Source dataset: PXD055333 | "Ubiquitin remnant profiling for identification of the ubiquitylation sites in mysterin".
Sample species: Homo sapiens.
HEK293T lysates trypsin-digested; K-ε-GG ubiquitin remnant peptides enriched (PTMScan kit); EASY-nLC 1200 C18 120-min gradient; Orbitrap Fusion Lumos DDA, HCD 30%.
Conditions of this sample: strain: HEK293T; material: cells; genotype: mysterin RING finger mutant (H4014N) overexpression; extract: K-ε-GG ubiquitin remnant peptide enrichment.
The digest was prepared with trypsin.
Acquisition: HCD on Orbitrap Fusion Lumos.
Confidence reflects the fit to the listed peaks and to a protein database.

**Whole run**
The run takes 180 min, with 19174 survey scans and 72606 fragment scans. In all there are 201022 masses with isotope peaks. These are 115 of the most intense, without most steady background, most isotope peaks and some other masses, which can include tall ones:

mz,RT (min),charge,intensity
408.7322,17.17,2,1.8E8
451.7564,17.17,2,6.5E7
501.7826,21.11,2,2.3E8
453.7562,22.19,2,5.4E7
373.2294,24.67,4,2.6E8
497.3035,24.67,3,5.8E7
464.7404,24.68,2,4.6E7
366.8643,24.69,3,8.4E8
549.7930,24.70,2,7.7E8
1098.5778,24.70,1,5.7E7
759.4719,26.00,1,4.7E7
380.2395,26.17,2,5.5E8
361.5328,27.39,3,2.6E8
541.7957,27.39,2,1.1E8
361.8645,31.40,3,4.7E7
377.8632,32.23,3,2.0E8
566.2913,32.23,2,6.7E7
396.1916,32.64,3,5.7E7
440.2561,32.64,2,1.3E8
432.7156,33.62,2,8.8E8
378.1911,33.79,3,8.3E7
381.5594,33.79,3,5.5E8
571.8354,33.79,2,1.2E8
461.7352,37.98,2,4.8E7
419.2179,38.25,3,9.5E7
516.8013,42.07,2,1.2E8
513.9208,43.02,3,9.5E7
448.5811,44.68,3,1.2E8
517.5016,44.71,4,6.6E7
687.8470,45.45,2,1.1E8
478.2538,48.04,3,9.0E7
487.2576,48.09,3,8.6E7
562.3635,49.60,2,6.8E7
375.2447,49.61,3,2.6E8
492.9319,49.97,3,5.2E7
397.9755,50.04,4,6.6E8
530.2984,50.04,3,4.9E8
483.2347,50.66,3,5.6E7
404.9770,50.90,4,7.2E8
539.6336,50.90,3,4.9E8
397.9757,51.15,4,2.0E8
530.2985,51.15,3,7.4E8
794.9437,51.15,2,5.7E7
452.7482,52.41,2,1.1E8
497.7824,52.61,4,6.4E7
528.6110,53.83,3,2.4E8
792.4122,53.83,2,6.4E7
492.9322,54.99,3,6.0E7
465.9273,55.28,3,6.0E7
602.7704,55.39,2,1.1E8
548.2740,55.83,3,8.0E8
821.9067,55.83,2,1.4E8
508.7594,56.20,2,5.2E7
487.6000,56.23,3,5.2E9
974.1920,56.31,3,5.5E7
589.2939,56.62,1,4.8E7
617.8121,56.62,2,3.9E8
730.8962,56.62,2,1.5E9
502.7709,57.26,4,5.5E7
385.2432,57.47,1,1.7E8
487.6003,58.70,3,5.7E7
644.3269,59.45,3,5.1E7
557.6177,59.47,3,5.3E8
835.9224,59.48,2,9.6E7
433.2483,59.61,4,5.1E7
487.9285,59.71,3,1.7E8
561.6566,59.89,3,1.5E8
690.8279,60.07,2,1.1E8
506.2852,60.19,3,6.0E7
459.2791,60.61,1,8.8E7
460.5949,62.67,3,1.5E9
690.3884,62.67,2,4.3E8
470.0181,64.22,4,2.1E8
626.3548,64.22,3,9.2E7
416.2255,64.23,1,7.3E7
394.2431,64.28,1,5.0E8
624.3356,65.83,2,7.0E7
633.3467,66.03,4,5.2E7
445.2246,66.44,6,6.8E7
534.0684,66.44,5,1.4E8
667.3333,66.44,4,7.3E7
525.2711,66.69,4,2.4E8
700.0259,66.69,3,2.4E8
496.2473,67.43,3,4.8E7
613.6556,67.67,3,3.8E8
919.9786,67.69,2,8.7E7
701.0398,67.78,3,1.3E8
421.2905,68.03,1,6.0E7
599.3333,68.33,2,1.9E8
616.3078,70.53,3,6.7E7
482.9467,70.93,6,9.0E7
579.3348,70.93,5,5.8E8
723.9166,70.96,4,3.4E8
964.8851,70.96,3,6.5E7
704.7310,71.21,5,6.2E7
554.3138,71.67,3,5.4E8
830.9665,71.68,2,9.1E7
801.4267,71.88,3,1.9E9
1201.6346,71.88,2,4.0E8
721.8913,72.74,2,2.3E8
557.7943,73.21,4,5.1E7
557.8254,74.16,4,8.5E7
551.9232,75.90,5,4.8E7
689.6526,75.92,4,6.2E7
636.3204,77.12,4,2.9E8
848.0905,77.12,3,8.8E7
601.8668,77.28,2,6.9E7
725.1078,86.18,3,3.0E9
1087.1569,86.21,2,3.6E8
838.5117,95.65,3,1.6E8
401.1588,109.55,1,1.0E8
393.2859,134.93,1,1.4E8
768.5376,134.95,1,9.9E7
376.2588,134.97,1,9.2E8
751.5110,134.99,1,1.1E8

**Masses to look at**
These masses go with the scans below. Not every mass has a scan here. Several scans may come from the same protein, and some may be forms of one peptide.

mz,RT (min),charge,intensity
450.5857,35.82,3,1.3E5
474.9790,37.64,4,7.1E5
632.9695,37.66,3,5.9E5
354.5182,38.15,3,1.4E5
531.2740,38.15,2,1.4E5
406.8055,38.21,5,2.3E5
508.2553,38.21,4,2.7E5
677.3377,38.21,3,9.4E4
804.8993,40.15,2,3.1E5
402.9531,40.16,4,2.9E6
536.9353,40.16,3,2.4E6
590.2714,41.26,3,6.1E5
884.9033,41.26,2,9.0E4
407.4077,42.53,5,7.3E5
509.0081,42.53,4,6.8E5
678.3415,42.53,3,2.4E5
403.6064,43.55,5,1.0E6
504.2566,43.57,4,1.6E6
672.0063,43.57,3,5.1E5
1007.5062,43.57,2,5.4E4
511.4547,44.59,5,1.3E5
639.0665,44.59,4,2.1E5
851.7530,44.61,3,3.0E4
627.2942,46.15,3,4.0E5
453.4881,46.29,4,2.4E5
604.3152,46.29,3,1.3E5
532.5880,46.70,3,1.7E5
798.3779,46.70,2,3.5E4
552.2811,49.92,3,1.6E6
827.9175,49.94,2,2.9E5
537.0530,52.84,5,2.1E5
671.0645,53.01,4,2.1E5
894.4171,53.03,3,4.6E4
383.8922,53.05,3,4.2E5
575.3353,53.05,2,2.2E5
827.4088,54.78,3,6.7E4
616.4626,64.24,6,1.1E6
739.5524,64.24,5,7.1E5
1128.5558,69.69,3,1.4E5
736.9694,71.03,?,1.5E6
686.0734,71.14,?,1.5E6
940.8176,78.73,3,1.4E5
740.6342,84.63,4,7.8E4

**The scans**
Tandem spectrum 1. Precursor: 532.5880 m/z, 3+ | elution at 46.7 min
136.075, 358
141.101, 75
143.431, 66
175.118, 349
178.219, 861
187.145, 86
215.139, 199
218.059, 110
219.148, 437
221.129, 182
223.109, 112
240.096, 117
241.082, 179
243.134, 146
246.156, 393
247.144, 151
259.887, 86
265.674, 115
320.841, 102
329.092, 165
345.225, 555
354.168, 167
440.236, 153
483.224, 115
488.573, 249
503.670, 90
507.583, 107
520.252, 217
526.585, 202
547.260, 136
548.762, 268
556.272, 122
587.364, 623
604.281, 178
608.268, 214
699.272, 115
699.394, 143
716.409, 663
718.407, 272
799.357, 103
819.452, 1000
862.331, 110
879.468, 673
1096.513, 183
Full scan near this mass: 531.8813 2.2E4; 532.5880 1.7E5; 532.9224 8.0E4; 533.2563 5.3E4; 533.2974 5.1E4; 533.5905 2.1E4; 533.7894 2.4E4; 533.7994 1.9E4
Fragment matches:
136.075 → imm(Y)
175.118 → y1
215.139 → internal-EL-28
218.059 → internal-GC[+57.0215]
240.096 → b2-18
241.082 → b2-17
243.134 → internal-EL
246.156 → y2
345.225 → y3
354.168 → b3-17
440.236 → y6^2
520.252 → y7^2
526.585 → p-18^3
548.762 → y8^2
587.364 → y4
604.281 → y9-18^2
699.272 → b6-18
716.409 → y5
862.331 → b7-18
879.468 → y6
1096.513 → y8
Rank 1: QELEGC[+57.0215]YEK[+114.0429]VAR
Confidence: 99%
Next best: none

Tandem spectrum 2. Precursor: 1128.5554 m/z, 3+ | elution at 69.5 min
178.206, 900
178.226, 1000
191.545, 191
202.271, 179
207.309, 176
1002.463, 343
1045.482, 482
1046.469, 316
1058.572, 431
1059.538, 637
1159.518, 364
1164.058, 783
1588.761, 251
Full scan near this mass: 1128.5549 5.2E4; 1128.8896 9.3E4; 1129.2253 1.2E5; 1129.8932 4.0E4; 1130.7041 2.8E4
Fragment matches:
1002.463 → y16^2
1045.482 → y9
1058.572 → b11
1159.518 → y10
Rank 1: AHPPVTSAPLSPPQPNDLYK[+114.0429]NPTSSSEFYK
Confidence: 60%
Next best: something unlisted, 40%

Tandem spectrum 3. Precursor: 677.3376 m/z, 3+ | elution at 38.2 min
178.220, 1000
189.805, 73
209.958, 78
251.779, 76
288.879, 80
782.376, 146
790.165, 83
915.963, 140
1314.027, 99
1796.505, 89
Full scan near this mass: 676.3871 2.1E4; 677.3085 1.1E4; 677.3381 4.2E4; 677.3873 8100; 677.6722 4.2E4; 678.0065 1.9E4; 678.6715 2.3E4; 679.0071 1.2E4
Fragment matches:
782.376 → y12^2
915.963 → y15^2
Rank 1: AQGPLPNQHSLK[+114.0429]GM[+15.9949]EHR
Confidence: 60%
Next best: something unlisted, 40%

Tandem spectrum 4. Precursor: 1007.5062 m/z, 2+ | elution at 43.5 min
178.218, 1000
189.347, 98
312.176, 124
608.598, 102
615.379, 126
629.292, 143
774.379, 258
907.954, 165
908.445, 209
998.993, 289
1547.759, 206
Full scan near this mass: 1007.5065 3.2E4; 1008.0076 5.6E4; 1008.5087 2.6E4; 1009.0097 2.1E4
Fragment matches:
312.176 → y2
629.292 → y5
774.379 → y12^2
907.954 → y15^2
998.993 → p-17^2
1547.759 → y12
Rank 1: AQGPLPNQHSLK[+114.0429]GMEHR
Confidence: 90%
Next best: none

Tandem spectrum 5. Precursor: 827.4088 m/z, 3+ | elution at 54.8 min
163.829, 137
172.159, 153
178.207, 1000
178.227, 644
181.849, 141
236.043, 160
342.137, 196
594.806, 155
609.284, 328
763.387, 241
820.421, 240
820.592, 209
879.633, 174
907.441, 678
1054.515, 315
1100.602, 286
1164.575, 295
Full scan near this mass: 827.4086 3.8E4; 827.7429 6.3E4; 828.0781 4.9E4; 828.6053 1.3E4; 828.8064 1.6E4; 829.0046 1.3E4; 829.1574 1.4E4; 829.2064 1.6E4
Fragment matches:
609.284 → b6
907.441 → b10
1054.515 → b11
1164.575 → y9
Rank 1: GQQHASVGAAFYVTGVTNQK[+114.0429]M[+15.9949]R
Confidence: 60%
Next best: something unlisted, 40%

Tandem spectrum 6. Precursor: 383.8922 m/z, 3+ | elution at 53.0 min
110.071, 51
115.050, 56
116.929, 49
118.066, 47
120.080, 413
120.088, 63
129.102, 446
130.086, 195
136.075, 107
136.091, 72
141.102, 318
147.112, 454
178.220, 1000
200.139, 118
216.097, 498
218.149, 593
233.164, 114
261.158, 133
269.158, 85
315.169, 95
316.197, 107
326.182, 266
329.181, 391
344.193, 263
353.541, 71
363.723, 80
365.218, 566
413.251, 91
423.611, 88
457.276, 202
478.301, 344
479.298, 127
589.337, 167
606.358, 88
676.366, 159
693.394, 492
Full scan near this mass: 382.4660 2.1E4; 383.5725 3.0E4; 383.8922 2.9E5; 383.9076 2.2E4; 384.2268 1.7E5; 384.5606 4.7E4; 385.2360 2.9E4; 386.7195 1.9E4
Fragment matches:
120.080 → imm(F)
129.102 → y1-18
130.086 → y1-17
147.112 → y1
200.139 → y2-18
216.097 → internal-SQ
218.149 → y2
233.164 → internal-LF-28
261.158 → internal-LF
316.197 → a2
326.182 → b2-18
329.181 → internal-ISQ
344.193 → b2
365.218 → y3
457.276 → b3
478.301 → y4
589.337 → y5-17
606.358 → y5
676.366 → y6-17
693.394 → y6
Rank 1: K[+114.0429]TISQLFAK
Confidence: 99%
Next best: none

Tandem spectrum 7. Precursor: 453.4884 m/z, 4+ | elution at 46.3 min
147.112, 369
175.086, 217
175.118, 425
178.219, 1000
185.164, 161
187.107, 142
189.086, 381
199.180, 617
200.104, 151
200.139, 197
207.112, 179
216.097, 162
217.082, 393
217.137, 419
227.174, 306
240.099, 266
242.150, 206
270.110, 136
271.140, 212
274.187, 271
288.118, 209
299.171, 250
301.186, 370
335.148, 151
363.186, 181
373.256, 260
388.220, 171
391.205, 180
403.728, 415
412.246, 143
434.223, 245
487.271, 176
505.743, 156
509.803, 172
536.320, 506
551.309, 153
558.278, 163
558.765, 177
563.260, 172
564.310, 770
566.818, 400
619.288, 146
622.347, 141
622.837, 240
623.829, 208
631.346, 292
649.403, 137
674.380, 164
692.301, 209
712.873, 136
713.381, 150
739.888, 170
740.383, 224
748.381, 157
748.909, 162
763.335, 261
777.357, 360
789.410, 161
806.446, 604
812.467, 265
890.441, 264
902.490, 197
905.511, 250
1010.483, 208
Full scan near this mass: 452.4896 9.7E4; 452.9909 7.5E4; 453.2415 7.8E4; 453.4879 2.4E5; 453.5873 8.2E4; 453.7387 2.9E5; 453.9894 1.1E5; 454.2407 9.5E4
Fragment matches:
175.118 → y1
187.107 → b2
270.110 → internal-SEA-18
288.118 → internal-SEA
403.728 → y6^2
509.803 → y8^2
564.310 → y5
566.818 → y9^2
622.347 → y10-18^2
622.837 → y10-17^2
631.346 → y10^2
712.873 → y11^2
713.381 → y11^2 M+1
739.888 → y12-17^2
740.383 → y12-17^2 M+1
789.410 → y6-17
806.446 → y6
905.511 → y7
Rank 1: VSEAYENLVK[+114.0429]SSSKR
Confidence: 98%
Next best: none

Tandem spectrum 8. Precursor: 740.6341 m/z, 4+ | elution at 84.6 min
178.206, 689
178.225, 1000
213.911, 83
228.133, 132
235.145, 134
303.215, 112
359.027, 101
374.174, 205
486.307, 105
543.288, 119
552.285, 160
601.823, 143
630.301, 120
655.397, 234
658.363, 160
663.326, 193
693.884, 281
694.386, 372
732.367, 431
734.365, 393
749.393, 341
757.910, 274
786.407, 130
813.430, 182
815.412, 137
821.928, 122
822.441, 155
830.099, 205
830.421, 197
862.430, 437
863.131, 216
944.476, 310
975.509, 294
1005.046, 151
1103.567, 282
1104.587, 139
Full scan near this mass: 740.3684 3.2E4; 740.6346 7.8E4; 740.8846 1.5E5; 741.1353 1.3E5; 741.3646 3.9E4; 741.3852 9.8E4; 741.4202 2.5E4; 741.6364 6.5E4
Fragment matches:
228.133 → internal-VQ
303.215 → y2
374.174 → b3
543.288 → y9-18^2
552.285 → y9^2
601.823 → y10^2
630.301 → internal-K[+114.0429]MQQ
658.363 → y11^2
663.326 → y5
693.884 → y12^2
694.386 → y12^2 M+1
734.365 → y6
749.393 → y13-17^2
757.910 → y13^2
813.430 → y14-17^2
862.430 → y7
944.476 → b8
975.509 → y8
1103.567 → y9
1104.587 → b18-18^2
Rank 1: [-17.0265]-QVYVDKVEK[+114.0429]MQQALVQLQAAC[+57.0215]EKR
Confidence: 85%
Next best: [-17.0265]-QVYVDK[+114.0429]VEKMQQALVQLQAAC[+57.0215]EKR, 15%

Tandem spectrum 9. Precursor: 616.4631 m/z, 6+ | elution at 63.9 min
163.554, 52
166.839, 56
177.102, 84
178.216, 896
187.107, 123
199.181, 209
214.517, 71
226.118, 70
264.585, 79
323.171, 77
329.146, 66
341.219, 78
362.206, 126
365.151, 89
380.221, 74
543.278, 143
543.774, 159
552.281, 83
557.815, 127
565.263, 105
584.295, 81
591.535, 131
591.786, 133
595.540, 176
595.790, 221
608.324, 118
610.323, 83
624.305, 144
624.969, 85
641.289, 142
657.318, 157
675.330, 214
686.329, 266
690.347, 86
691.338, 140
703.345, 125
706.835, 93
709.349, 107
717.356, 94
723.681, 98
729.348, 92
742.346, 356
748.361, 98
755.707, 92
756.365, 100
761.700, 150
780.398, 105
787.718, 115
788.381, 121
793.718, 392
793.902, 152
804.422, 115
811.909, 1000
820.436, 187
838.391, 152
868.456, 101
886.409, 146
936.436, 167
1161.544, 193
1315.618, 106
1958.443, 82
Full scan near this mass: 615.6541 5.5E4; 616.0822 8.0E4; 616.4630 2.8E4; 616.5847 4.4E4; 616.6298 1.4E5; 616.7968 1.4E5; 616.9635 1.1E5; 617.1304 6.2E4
Fragment matches:
323.171 → internal-PPQ
565.263 → y9^2
624.305 → y15^3
641.289 → b6
657.318 → y16^3
675.330 → internal-PFK[+114.0429]GM
686.329 → y17^3
706.835 → b12^2
742.346 → y12^2
793.718 → y20^3
838.391 → y6
886.409 → y14^2
1315.618 → b11
Rank 1: GPPPEYPFK[+114.0429]GMPPQSVVC[+57.0215]KPQEPGHFYSEHR
Confidence: 90%
Next best: none

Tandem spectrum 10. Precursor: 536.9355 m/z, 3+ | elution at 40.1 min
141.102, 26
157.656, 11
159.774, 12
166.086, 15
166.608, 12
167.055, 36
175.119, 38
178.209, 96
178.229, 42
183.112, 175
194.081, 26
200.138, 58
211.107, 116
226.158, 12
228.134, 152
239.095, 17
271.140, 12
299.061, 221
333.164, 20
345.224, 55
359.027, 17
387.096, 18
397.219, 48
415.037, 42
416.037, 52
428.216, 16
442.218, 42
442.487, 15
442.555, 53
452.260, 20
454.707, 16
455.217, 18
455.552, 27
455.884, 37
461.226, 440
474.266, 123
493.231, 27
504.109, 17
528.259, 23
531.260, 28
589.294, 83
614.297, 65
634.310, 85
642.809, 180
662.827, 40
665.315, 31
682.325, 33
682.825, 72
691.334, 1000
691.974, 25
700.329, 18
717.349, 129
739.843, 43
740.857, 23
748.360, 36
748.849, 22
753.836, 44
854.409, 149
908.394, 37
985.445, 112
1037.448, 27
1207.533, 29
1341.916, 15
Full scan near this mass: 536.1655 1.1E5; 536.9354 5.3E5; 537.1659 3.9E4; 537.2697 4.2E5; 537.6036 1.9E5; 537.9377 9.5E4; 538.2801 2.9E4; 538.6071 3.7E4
Fragment matches:
175.119 → y1
200.138 → a2
211.107 → b2-17
228.134 → b2
345.224 → y3
397.219 → internal-PGK[+114.0429]
461.226 → y11^3
474.266 → y4
493.231 → y8^2
528.259 → internal-PGK[+114.0429]M
531.260 → p-17^3
589.294 → y5
614.297 → y9^2
642.809 → y10^2
665.315 → internal-PGK[+114.0429]MH
682.325 → y11-18^2
682.825 → y11-17^2
691.334 → y11^2
700.329 → y6-17
717.349 → y6
739.843 → y12-17^2
748.360 → y12^2
854.409 → y7
985.445 → y8
Rank 1: LNPGK[+114.0429]MHQDEGLR
Confidence: 99%
Next best: none

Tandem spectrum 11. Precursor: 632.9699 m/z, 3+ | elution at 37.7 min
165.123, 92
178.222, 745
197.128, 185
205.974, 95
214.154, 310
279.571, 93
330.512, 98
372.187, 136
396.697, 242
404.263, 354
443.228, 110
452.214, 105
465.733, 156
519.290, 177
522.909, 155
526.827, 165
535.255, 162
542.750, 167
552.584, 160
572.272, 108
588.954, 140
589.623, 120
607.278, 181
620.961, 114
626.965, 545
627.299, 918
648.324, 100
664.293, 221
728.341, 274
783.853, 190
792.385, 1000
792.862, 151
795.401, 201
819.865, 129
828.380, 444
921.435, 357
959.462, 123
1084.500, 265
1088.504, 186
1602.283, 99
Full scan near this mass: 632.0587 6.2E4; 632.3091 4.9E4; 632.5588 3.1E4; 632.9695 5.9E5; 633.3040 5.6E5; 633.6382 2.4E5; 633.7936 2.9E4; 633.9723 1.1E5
Fragment matches:
214.154 → a2
372.187 → internal-EK[+114.0429]
396.697 → y7^2
404.263 → y3
443.228 → internal-AEK[+114.0429]
452.214 → y8-18^2
519.290 → y4
535.255 → internal-K[+114.0429]EY
542.750 → y9^2
572.272 → internal-AEK[+114.0429]E
626.965 → p-18^3
627.299 → p-17^3
664.293 → internal-EK[+114.0429]EY
728.341 → y11^2
783.853 → y12-18^2
792.385 → y7
792.862 → y12^2
795.401 → b6-18
819.865 → y13-17^2
828.380 → y13^2
921.435 → y8
1084.500 → y9
Rank 1: QLAEK[+114.0429]EYEGSEDTRK
Confidence: 99%
Next best: none

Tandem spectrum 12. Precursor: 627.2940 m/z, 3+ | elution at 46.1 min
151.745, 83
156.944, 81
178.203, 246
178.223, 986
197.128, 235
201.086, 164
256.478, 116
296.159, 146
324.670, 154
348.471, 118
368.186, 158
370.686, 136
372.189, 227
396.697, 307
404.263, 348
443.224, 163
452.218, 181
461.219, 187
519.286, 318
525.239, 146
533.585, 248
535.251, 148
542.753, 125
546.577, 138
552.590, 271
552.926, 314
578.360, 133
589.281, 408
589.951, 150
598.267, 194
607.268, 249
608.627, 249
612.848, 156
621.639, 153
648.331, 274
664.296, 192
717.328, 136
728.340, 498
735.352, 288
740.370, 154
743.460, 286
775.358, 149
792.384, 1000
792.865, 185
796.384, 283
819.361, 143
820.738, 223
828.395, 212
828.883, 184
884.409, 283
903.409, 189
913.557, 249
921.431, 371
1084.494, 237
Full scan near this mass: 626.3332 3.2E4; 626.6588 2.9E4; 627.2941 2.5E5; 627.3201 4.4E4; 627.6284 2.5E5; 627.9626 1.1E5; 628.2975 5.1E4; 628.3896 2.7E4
Compared with scan 11, the neutral mass is about 17.03 Da lighter. Recurring here: scan 11's y4, y7, y7^2, y8, y9, y9^2, y11^2 and y12^2.
Fragment matches:
197.128 → a2
201.086 → internal-AE
296.159 → b3
324.670 → y5^2
368.186 → y6^2
372.189 → internal-EK[+114.0429]
396.697 → y7^2
404.263 → y3
443.224 → internal-AEK[+114.0429]
452.218 → y8-18^2
461.219 → y8^2
519.286 → y4
535.251 → internal-K[+114.0429]EY
542.753 → y9^2
552.590 → y13^3
552.926 → y13^3 M+1
598.267 → y10-18^2
607.268 → y10^2
648.331 → y5
664.296 → internal-EK[+114.0429]EY
728.340 → y11^2
775.358 → y7-17
792.384 → y7
792.865 → y12^2
796.384 → b6
903.409 → y8-18
921.431 → y8
1084.494 → y9
Rank 1: [-17.0265]-QLAEK[+114.0429]EYEGSEDTRK
Confidence: 99%
Next best: none

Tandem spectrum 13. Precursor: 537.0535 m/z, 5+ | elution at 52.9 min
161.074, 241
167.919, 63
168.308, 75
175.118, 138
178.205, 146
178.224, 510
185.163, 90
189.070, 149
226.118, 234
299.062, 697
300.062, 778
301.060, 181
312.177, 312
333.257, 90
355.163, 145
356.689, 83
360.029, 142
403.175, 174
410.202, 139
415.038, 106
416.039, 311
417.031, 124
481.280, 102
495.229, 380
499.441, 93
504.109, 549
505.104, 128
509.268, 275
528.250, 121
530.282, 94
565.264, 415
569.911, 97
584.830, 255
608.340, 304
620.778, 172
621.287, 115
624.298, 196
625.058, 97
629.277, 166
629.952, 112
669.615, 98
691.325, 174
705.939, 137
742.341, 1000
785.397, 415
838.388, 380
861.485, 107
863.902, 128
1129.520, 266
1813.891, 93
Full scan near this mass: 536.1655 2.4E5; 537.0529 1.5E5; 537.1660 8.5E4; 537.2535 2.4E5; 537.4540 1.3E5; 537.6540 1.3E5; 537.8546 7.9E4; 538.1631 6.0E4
Relative to scan 9, this peptide measures about 1012.50 Da lighter. The peaks in common include that scan's y6, y9^2 and y12^2.
Fragment matches:
161.074 → a2
175.118 → y1
189.070 → b2
312.177 → y2
355.163 → internal-PQE
410.202 → internal-PPQS
495.229 → y12^3
499.441 → y20^5
528.250 → y4
565.264 → y9^2
608.340 → internal-PPQSVV
620.778 → y10-18^2
629.277 → y14^3
691.325 → y5
742.341 → y12^2
838.388 → y6
1129.520 → y9
Rank 1: GMPPQSVVC[+57.0215]K[+114.0429]PQEPGHFYSEHR
Confidence: 90%
Next best: none

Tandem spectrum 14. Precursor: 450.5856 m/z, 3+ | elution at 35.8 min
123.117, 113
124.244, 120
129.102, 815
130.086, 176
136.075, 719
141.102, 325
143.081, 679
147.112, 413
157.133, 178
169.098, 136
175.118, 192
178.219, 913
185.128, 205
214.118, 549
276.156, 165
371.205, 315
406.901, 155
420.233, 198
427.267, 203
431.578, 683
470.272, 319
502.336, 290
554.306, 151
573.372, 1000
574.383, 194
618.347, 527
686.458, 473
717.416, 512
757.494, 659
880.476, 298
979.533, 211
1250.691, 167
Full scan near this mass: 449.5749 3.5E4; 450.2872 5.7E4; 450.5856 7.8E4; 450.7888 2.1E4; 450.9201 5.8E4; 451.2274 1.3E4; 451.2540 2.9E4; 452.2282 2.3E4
Fragment matches:
129.102 → y1-18
130.086 → y1-17
136.075 → imm(Y)
147.112 → y1
276.156 → y2
371.205 → b2
470.272 → b3
554.306 → y9^2
618.347 → y5
717.416 → y6
880.476 → y7
Rank 1: K[+114.0429]QVYVDKVEK
Confidence: 99%
Next best: none

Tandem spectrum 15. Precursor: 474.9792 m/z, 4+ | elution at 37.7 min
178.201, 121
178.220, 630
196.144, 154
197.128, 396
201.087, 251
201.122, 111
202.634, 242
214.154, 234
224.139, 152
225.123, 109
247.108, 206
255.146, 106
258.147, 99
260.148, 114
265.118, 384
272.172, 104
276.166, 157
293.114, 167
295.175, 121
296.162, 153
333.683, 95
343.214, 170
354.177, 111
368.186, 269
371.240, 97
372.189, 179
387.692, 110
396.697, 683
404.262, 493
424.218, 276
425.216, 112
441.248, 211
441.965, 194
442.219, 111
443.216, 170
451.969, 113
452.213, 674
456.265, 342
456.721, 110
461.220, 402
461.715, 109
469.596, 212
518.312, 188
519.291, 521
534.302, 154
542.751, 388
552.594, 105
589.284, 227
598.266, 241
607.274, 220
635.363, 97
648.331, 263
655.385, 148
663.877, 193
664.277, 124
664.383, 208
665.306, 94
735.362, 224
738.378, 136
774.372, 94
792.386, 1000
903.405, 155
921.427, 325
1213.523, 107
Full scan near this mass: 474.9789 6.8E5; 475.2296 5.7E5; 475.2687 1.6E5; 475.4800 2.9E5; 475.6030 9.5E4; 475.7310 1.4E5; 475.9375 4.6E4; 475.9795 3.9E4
Same neutral mass as scan 11, at another charge and at about the same time. Recurring here: scan 11's y3, y4, y7, y7^2, y8 and y9^2.
Fragment matches:
201.087 → internal-AE
202.634 → y3^2
214.154 → a2
224.139 → b2-18
225.123 → b2-17
260.148 → y4^2
265.118 → internal-EY-28
293.114 → internal-EY
295.175 → b3-18
296.162 → b3-17
333.683 → b5-18^2
354.177 → internal-EK[+114.0429]-18
368.186 → y6^2
372.189 → internal-EK[+114.0429]
387.692 → y7-18^2
396.697 → y7^2
404.262 → y3
424.218 → b4-18
452.213 → y8-18^2
461.220 → y8^2
519.291 → y4
542.751 → y9^2
552.594 → y13^3
598.266 → y10-18^2
607.274 → y10^2
648.331 → y5
735.362 → y6
774.372 → y7-18
792.386 → y7
903.405 → y8-18
921.427 → y8
1213.523 → y10
Rank 1: QLAEK[+114.0429]EYEGSEDTRK
Confidence: 99%
Next best: none

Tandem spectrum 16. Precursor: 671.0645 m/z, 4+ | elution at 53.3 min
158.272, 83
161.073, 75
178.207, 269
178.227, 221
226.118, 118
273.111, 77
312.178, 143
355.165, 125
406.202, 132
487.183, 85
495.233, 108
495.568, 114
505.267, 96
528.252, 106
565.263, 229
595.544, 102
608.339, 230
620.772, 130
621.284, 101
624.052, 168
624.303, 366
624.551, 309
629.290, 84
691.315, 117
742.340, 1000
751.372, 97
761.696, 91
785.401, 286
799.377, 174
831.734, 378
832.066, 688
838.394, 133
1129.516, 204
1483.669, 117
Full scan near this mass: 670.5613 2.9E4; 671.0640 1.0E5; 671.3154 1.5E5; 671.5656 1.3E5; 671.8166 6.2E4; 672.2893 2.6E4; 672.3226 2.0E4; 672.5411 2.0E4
Same neutral mass as scan 13, at another charge and at about the same time. The peaks in common include scan 13's y4, y5, y6, y9, y9^2, y12^2, y12^3 and y14^3.
Fragment matches:
161.073 → a2
226.118 → internal-PQ
312.178 → y2
495.233 → y12^3
495.568 → y12^3 M+1
528.252 → y4
565.263 → y9^2
608.339 → internal-PPQSVV
620.772 → y10-18^2
624.052 → y20^4
624.303 → y20^4 M+1
624.551 → y20^4 M+2
629.290 → y14^3
691.315 → y5
742.340 → y12^2
799.377 → y19^3
831.734 → y20^3
832.066 → y20^3 M+1
838.394 → y6
1129.516 → y9
1483.669 → y12
Rank 1: GMPPQSVVC[+57.0215]K[+114.0429]PQEPGHFYSEHR
Confidence: 90%
Next best: none

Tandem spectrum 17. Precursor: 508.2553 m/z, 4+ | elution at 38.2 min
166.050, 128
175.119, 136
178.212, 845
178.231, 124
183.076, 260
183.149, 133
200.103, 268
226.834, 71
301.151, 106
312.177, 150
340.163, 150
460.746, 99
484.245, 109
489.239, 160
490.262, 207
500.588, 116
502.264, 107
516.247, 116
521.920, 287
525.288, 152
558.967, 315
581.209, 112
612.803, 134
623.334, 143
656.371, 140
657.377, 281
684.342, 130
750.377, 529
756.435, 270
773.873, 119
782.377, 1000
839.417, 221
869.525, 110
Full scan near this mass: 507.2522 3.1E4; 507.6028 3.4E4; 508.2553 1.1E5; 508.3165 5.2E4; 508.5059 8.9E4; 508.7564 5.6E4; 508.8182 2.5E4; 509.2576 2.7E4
Fragment matches:
175.119 → y1
183.076 → b2-17
200.103 → b2
312.177 → y2
340.163 → internal-PNQ
521.920 → y12^3
612.803 → y9^2
750.377 → y12-64^2
782.377 → y12^2
Rank 1: AQGPLPNQHSLK[+114.0429]GM[+15.9949]EHR
Confidence: 90%
Next best: none

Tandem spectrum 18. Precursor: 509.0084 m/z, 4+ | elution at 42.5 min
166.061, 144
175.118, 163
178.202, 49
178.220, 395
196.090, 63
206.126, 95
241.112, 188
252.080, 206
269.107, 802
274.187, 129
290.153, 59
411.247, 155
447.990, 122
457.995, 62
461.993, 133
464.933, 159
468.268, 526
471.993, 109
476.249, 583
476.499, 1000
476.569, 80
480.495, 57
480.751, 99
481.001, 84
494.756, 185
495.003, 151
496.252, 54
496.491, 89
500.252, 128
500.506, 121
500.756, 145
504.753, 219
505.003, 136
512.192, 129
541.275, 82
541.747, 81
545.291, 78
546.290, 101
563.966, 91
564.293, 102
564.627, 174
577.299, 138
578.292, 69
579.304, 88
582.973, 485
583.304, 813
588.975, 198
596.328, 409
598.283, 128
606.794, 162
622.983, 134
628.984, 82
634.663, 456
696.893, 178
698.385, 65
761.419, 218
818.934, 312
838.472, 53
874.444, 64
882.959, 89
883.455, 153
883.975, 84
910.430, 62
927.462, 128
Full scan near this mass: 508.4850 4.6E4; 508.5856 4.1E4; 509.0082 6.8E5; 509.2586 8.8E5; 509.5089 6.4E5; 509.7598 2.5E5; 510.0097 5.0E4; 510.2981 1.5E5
Fragment matches:
175.118 → y1
206.126 → y3^2
241.112 → a2
269.107 → b2
274.187 → y2
290.153 → y5-17^2
411.247 → y3
464.933 → y11^3
468.268 → y4
476.249 → y15^4
476.499 → y15^4 M+1
504.753 → p-17^4
505.003 → p-17^4 M+1
512.192 → b4
541.747 → b9^2
546.290 → y13^3
579.304 → y5-17
588.975 → y14^3
596.328 → y5
598.283 → b10^2
634.663 → y15^3
696.893 → y11^2
761.419 → y12^2
818.934 → y13^2
838.472 → y6
874.444 → y14-17^2
882.959 → y14^2
883.455 → y14^2 M+1
Rank 1: MHQDEGLRDLK[+114.0429]QGHVR
Confidence: 99%
Next best: none

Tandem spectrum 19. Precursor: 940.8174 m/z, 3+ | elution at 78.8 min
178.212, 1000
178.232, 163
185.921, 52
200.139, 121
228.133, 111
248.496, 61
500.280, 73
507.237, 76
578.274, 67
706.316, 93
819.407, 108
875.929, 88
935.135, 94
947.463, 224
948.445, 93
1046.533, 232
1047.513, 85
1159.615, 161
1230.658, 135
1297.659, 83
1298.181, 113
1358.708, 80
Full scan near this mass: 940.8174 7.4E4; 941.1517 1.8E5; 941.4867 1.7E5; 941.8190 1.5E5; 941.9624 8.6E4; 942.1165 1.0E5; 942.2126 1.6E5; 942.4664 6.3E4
Fragment matches:
200.139 → a2
228.133 → b2
706.316 → y6
819.407 → y7
935.135 → p-17^3
947.463 → y8
1046.533 → y9
1159.615 → y10
1230.658 → y11
1358.708 → y12
Rank 1: QVYVDKVEK[+114.0429]MQQALVQLQAAC[+57.0215]EK
Confidence: 45%
Next best: QVYVDK[+114.0429]VEKMQQALVQLQAAC[+57.0215]EK, 45%

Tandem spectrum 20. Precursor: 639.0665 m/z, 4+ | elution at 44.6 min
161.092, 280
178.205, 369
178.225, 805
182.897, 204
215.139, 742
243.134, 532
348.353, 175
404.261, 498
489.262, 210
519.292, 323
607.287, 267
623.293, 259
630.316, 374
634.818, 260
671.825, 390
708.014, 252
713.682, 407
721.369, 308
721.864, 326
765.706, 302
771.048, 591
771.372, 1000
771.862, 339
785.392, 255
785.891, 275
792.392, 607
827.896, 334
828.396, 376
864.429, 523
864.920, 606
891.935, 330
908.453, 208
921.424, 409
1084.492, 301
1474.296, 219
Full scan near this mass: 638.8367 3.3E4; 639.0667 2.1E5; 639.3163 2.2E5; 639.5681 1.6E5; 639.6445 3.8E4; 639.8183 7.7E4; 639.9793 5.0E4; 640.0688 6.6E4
Against scan 11, this peptide measures about 656.35 Da heavier. The peaks in common include scan 11's y3, y4, y7, y8 and y9.
Fragment matches:
215.139 → a2
243.134 → b2
404.261 → y3
519.292 → y4
630.316 → y5-18
634.818 → p-17^4
713.682 → y17^3
771.048 → y19^3
771.372 → y13^2
792.392 → y7
827.896 → y14^2
828.396 → y14^2 M+1
891.935 → y15^2
921.424 → y8
1084.492 → y9
Rank 1: LETANK[+114.0429]QLAEKEYEGSEDTRK
Confidence: 99%
Next best: none

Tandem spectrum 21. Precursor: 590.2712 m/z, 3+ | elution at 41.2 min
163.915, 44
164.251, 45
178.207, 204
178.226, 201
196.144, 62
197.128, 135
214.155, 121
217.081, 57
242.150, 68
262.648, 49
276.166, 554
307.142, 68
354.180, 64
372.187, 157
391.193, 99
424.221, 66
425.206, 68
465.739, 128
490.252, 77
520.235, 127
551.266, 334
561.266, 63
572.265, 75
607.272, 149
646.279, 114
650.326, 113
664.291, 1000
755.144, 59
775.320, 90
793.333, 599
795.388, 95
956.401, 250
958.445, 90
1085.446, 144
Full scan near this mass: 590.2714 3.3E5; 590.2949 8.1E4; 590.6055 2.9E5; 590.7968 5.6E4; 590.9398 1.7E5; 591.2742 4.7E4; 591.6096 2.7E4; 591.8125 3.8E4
Compared with scan 15, this peptide measures about 128.10 Da lighter. Shifted by that mass: that scan's y3 to 276.166 (y2 here), y4 to 391.193 (y3 here), y5 to 520.235 (y4 here), y6 to 607.272 (y5 here), y7 to 664.291 (y6 here).
Fragment matches:
214.155 → a2
217.081 → internal-SE
242.150 → b2
276.166 → y2
354.180 → internal-EK[+114.0429]-18
372.187 → internal-EK[+114.0429]
391.193 → y3
424.221 → b4-18
425.206 → b4-17
520.235 → y4
572.265 → internal-AEK[+114.0429]E
607.272 → y5
646.279 → y6-18
664.291 → y6
775.320 → y7-18
793.333 → y7
795.388 → b6-18
956.401 → y8
958.445 → b7-18
1085.446 → y9
Rank 1: QLAEK[+114.0429]EYEGSEDTR
Confidence: 99%
Next best: none

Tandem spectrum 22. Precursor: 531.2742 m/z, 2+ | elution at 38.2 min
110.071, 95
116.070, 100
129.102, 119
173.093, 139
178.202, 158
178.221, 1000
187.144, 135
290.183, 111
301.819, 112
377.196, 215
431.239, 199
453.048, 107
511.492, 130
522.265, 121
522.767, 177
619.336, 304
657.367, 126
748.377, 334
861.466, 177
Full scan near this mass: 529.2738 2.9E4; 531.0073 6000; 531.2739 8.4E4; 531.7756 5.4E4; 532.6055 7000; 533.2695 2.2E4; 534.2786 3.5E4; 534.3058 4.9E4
Fragment matches:
173.093 → a2
377.196 → y3
431.239 → y6^2
522.265 → p-18^2
522.767 → p-17^2
619.336 → y4
748.377 → y5
861.466 → y6
Rank 1: EALEK[+114.0429]AMR
Confidence: 98%
Next best: none

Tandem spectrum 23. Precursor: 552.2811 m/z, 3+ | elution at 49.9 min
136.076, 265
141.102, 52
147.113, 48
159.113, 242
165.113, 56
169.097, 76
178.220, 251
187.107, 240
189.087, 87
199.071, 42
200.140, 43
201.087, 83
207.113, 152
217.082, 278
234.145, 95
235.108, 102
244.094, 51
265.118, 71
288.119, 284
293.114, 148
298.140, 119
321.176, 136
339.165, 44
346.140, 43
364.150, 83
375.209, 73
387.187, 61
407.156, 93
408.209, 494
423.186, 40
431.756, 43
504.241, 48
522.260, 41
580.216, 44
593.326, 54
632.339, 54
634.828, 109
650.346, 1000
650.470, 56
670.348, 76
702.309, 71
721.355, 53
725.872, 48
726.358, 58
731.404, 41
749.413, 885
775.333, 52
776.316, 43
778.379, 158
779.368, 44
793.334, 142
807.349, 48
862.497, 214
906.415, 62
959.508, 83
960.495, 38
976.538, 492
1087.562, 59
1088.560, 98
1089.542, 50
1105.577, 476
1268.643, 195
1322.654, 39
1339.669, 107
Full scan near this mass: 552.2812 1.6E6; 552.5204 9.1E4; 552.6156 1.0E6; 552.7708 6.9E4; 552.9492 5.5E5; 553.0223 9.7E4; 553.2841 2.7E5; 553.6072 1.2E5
Compared with scan 7, this peptide measures about 156.10 Da lighter. The peaks in common include scan 7's b2. Moved by the same mass, divided by the ion's charge: scan 7's y5 to 408.209 (y4 here), y6 to 650.346 (y5 here), y7 to 749.413 (y6 here), y8^2 to 431.756 (y7^2 here), y11^2 to 634.828 (y10^2 here).
Fragment matches:
136.076 → imm(Y)
147.113 → y1
159.113 → a2
169.097 → b2-18
187.107 → b2
189.087 → internal-SE-28
199.071 → internal-SE-18
201.087 → internal-EA
207.113 → internal-AY-28
217.082 → internal-SE
234.145 → y2
235.108 → internal-AY
244.094 → internal-EN
265.118 → internal-YE-28
288.119 → internal-SEA
293.114 → internal-YE
298.140 → b3-18
321.176 → y3
346.140 → internal-EAY-18
364.150 → internal-EAY
375.209 → y6^2
387.187 → b4
407.156 → internal-YEN
408.209 → y4
431.756 → y7^2
504.241 → internal-K[+114.0429]SSS
632.339 → y5-18
634.828 → y10^2
650.346 → y5
670.348 → y11^2
726.358 → y12-17^2
731.404 → y6-18
749.413 → y6
775.333 → b7-18
776.316 → b7-17
778.379 → y13^2
793.334 → b7
862.497 → y7
906.415 → b8
959.508 → y8-17
976.538 → y8
1087.562 → y9-18
1088.560 → y9-17
1105.577 → y9
1268.643 → y10
1322.654 → y11-17
1339.669 → y11
Rank 1: VSEAYENLVK[+114.0429]SSSK
Confidence: 99%
Next best: none

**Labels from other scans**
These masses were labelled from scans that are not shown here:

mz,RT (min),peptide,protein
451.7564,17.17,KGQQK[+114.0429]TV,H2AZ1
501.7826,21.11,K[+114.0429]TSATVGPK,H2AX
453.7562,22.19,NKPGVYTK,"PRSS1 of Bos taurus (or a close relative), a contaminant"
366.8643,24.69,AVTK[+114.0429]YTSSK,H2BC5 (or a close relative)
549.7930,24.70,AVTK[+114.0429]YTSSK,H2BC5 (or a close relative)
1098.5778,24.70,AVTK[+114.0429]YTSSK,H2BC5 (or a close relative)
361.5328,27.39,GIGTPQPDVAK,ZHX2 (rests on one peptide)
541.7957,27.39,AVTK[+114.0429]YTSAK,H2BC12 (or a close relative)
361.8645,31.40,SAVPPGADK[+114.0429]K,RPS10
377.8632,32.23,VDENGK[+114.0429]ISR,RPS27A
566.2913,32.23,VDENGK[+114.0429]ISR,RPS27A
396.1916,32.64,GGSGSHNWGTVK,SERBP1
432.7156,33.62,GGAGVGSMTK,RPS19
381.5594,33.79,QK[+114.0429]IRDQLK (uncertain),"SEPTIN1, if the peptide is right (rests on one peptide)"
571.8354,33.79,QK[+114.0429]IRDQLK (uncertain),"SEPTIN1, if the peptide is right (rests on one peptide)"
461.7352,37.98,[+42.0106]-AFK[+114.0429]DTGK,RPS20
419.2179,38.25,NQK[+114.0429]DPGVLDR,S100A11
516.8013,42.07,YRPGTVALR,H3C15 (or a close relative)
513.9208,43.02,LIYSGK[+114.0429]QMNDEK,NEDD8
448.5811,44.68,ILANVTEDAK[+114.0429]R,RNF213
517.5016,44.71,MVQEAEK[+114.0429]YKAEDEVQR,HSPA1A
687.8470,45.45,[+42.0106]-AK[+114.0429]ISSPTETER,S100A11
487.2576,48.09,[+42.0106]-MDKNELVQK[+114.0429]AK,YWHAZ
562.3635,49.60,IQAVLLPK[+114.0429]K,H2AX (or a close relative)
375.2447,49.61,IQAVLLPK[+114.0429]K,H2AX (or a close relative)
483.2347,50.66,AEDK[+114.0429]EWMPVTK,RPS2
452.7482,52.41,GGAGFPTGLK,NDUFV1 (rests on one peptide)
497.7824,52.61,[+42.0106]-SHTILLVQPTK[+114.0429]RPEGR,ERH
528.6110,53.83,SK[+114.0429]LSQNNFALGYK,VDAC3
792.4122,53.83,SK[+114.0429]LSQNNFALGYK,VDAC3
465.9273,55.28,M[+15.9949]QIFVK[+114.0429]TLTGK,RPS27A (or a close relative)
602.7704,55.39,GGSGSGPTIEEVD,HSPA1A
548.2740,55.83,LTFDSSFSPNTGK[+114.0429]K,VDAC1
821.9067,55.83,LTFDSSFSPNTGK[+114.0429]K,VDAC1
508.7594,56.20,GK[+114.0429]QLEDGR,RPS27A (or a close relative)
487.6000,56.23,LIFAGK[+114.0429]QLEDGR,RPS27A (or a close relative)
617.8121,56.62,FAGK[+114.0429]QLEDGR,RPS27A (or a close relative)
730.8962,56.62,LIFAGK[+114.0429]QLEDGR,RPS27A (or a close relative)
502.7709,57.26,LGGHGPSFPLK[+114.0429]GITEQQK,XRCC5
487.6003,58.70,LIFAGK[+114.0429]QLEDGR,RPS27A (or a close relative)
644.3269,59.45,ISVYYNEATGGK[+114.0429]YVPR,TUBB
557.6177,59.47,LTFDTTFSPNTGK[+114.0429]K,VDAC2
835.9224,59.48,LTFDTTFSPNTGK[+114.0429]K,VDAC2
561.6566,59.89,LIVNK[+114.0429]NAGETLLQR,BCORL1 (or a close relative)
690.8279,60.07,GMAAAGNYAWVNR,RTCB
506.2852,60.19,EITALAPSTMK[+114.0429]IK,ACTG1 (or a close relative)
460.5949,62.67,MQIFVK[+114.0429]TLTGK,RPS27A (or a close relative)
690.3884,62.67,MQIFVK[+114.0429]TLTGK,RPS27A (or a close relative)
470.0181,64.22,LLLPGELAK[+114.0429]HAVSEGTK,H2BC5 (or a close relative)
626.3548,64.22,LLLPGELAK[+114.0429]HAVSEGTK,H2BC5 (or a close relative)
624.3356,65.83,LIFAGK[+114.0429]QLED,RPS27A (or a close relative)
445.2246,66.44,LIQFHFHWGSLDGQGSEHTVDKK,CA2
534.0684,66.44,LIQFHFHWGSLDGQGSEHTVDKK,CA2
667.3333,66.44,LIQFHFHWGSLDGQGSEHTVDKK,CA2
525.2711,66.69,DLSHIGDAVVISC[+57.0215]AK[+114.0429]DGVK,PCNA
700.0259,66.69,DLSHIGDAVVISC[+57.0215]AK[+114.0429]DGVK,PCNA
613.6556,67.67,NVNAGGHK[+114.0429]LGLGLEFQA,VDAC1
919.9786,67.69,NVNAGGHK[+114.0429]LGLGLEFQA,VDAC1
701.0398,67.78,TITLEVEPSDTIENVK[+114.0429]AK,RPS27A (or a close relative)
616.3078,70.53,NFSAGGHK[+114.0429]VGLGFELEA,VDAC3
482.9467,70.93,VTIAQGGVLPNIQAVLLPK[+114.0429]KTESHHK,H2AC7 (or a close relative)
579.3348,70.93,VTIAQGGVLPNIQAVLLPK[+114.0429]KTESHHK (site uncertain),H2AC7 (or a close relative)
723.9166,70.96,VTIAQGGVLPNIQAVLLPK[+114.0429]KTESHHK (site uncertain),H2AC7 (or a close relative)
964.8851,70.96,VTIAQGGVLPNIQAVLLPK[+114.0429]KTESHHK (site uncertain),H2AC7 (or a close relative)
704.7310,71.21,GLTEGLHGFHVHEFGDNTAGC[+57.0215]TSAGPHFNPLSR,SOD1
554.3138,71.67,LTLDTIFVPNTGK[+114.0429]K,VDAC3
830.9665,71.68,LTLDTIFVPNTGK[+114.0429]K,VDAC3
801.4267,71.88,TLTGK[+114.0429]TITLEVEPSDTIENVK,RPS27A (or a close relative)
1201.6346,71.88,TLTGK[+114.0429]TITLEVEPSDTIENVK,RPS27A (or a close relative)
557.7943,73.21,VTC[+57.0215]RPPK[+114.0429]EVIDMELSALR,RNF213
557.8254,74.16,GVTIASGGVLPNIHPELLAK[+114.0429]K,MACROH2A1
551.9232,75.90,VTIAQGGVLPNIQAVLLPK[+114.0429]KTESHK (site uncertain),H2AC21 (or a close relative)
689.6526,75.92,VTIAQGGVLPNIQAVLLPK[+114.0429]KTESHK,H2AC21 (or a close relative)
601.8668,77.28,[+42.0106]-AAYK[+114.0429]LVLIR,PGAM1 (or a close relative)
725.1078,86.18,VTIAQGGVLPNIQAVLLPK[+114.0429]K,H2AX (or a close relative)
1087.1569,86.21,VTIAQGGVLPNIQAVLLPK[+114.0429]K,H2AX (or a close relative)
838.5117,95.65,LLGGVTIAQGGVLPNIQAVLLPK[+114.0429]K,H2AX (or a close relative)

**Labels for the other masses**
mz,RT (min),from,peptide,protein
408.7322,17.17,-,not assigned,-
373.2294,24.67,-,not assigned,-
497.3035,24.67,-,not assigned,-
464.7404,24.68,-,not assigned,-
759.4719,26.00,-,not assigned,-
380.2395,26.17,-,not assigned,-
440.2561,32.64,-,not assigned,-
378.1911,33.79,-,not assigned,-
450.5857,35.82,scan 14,K[+114.0429]QVYVDKVEK,AMOT
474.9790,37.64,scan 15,QLAEK[+114.0429]EYEGSEDTRK,AMOT
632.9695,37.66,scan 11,QLAEK[+114.0429]EYEGSEDTRK,AMOT
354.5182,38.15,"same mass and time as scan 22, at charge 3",EALEK[+114.0429]AMR,AMOT
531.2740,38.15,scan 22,EALEK[+114.0429]AMR,AMOT
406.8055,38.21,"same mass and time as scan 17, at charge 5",AQGPLPNQHSLK[+114.0429]GM[+15.9949]EHR,AMOT
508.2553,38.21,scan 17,AQGPLPNQHSLK[+114.0429]GM[+15.9949]EHR,AMOT
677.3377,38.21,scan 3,AQGPLPNQHSLK[+114.0429]GM[+15.9949]EHR (uncertain),"AMOT, if the peptide is right"
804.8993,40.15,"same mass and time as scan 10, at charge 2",LNPGK[+114.0429]MHQDEGLR,AMOT
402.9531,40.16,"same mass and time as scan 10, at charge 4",LNPGK[+114.0429]MHQDEGLR,AMOT
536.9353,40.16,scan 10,LNPGK[+114.0429]MHQDEGLR,AMOT
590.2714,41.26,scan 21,QLAEK[+114.0429]EYEGSEDTR,AMOT
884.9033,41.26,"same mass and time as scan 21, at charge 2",QLAEK[+114.0429]EYEGSEDTR,AMOT
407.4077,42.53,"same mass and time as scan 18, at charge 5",MHQDEGLRDLK[+114.0429]QGHVR,AMOT
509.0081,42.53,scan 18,MHQDEGLRDLK[+114.0429]QGHVR,AMOT
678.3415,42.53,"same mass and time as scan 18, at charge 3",MHQDEGLRDLK[+114.0429]QGHVR,AMOT
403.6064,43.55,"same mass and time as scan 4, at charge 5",AQGPLPNQHSLK[+114.0429]GMEHR,AMOT
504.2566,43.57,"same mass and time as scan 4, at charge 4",AQGPLPNQHSLK[+114.0429]GMEHR,AMOT
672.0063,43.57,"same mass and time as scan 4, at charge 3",AQGPLPNQHSLK[+114.0429]GMEHR,AMOT
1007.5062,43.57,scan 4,AQGPLPNQHSLK[+114.0429]GMEHR,AMOT
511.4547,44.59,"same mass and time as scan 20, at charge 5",LETANK[+114.0429]QLAEKEYEGSEDTRK,AMOT
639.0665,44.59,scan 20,LETANK[+114.0429]QLAEKEYEGSEDTRK,AMOT
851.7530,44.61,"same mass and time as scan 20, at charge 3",LETANK[+114.0429]QLAEKEYEGSEDTRK,AMOT
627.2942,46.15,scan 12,[-17.0265]-QLAEK[+114.0429]EYEGSEDTRK,AMOT
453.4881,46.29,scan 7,VSEAYENLVK[+114.0429]SSSKR,AMOT
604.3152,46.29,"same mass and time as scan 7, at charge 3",VSEAYENLVK[+114.0429]SSSKR,AMOT
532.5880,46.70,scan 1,QELEGC[+57.0215]YEK[+114.0429]VAR,AMOT
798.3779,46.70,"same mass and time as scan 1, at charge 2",QELEGC[+57.0215]YEK[+114.0429]VAR,AMOT
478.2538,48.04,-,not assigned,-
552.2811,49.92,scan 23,VSEAYENLVK[+114.0429]SSSK,AMOT
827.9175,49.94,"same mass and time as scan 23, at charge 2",VSEAYENLVK[+114.0429]SSSK,AMOT
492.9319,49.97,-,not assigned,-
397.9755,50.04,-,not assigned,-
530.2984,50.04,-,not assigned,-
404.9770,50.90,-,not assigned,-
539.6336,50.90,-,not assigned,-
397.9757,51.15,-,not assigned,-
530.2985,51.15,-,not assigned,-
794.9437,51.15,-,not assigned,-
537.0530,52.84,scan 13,GMPPQSVVC[+57.0215]K[+114.0429]PQEPGHFYSEHR,AMOT
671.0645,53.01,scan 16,GMPPQSVVC[+57.0215]K[+114.0429]PQEPGHFYSEHR,AMOT
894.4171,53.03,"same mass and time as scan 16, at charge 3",GMPPQSVVC[+57.0215]K[+114.0429]PQEPGHFYSEHR,AMOT
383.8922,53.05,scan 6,K[+114.0429]TISQLFAK,AMOT
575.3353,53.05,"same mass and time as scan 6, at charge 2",K[+114.0429]TISQLFAK,AMOT
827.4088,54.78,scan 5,GQQHASVGAAFYVTGVTNQK[+114.0429]M[+15.9949]R (uncertain),"AMOT, if the peptide is right"
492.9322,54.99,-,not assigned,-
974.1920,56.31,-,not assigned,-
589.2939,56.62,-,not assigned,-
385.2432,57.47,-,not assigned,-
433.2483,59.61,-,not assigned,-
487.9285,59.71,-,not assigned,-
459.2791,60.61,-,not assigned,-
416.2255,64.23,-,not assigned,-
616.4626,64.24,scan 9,GPPPEYPFK[+114.0429]GMPPQSVVC[+57.0215]KPQEPGHFYSEHR,AMOT
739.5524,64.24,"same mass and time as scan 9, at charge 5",GPPPEYPFK[+114.0429]GMPPQSVVC[+57.0215]KPQEPGHFYSEHR,AMOT
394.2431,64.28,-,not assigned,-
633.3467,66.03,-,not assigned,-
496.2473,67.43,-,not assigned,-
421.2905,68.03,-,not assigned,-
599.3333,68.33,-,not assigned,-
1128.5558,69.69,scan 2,AHPPVTSAPLSPPQPNDLYK[+114.0429]NPTSSSEFYK (uncertain),"AMOT, if the peptide is right"
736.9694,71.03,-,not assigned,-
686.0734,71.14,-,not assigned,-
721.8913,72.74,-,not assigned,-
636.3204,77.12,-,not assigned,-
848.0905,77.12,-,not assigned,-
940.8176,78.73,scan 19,QVYVDKVEK[+114.0429]MQQALVQLQAAC[+57.0215]EK (site uncertain),AMOT
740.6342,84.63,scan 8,[-17.0265]-QVYVDKVEK[+114.0429]MQQALVQLQAAC[+57.0215]EKR (site uncertain),AMOT
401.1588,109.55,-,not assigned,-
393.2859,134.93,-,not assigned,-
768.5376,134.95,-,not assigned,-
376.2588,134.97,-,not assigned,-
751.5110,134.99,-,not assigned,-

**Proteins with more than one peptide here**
- Scans 1, 4, 6, 7, 8, 9, 10, 11, 12, 13, 14, 15, 16, 17, 18, 19, 20, 21, 22 and 23: 16 peptides of Angiomotin (AMOT, Q4VCS5). These scans cover residues 152-172, 220-267, 450-461, 472-494, 515-543 and 596-620 of its 1084 residues. Scans 2, 3 and 5 may belong here too.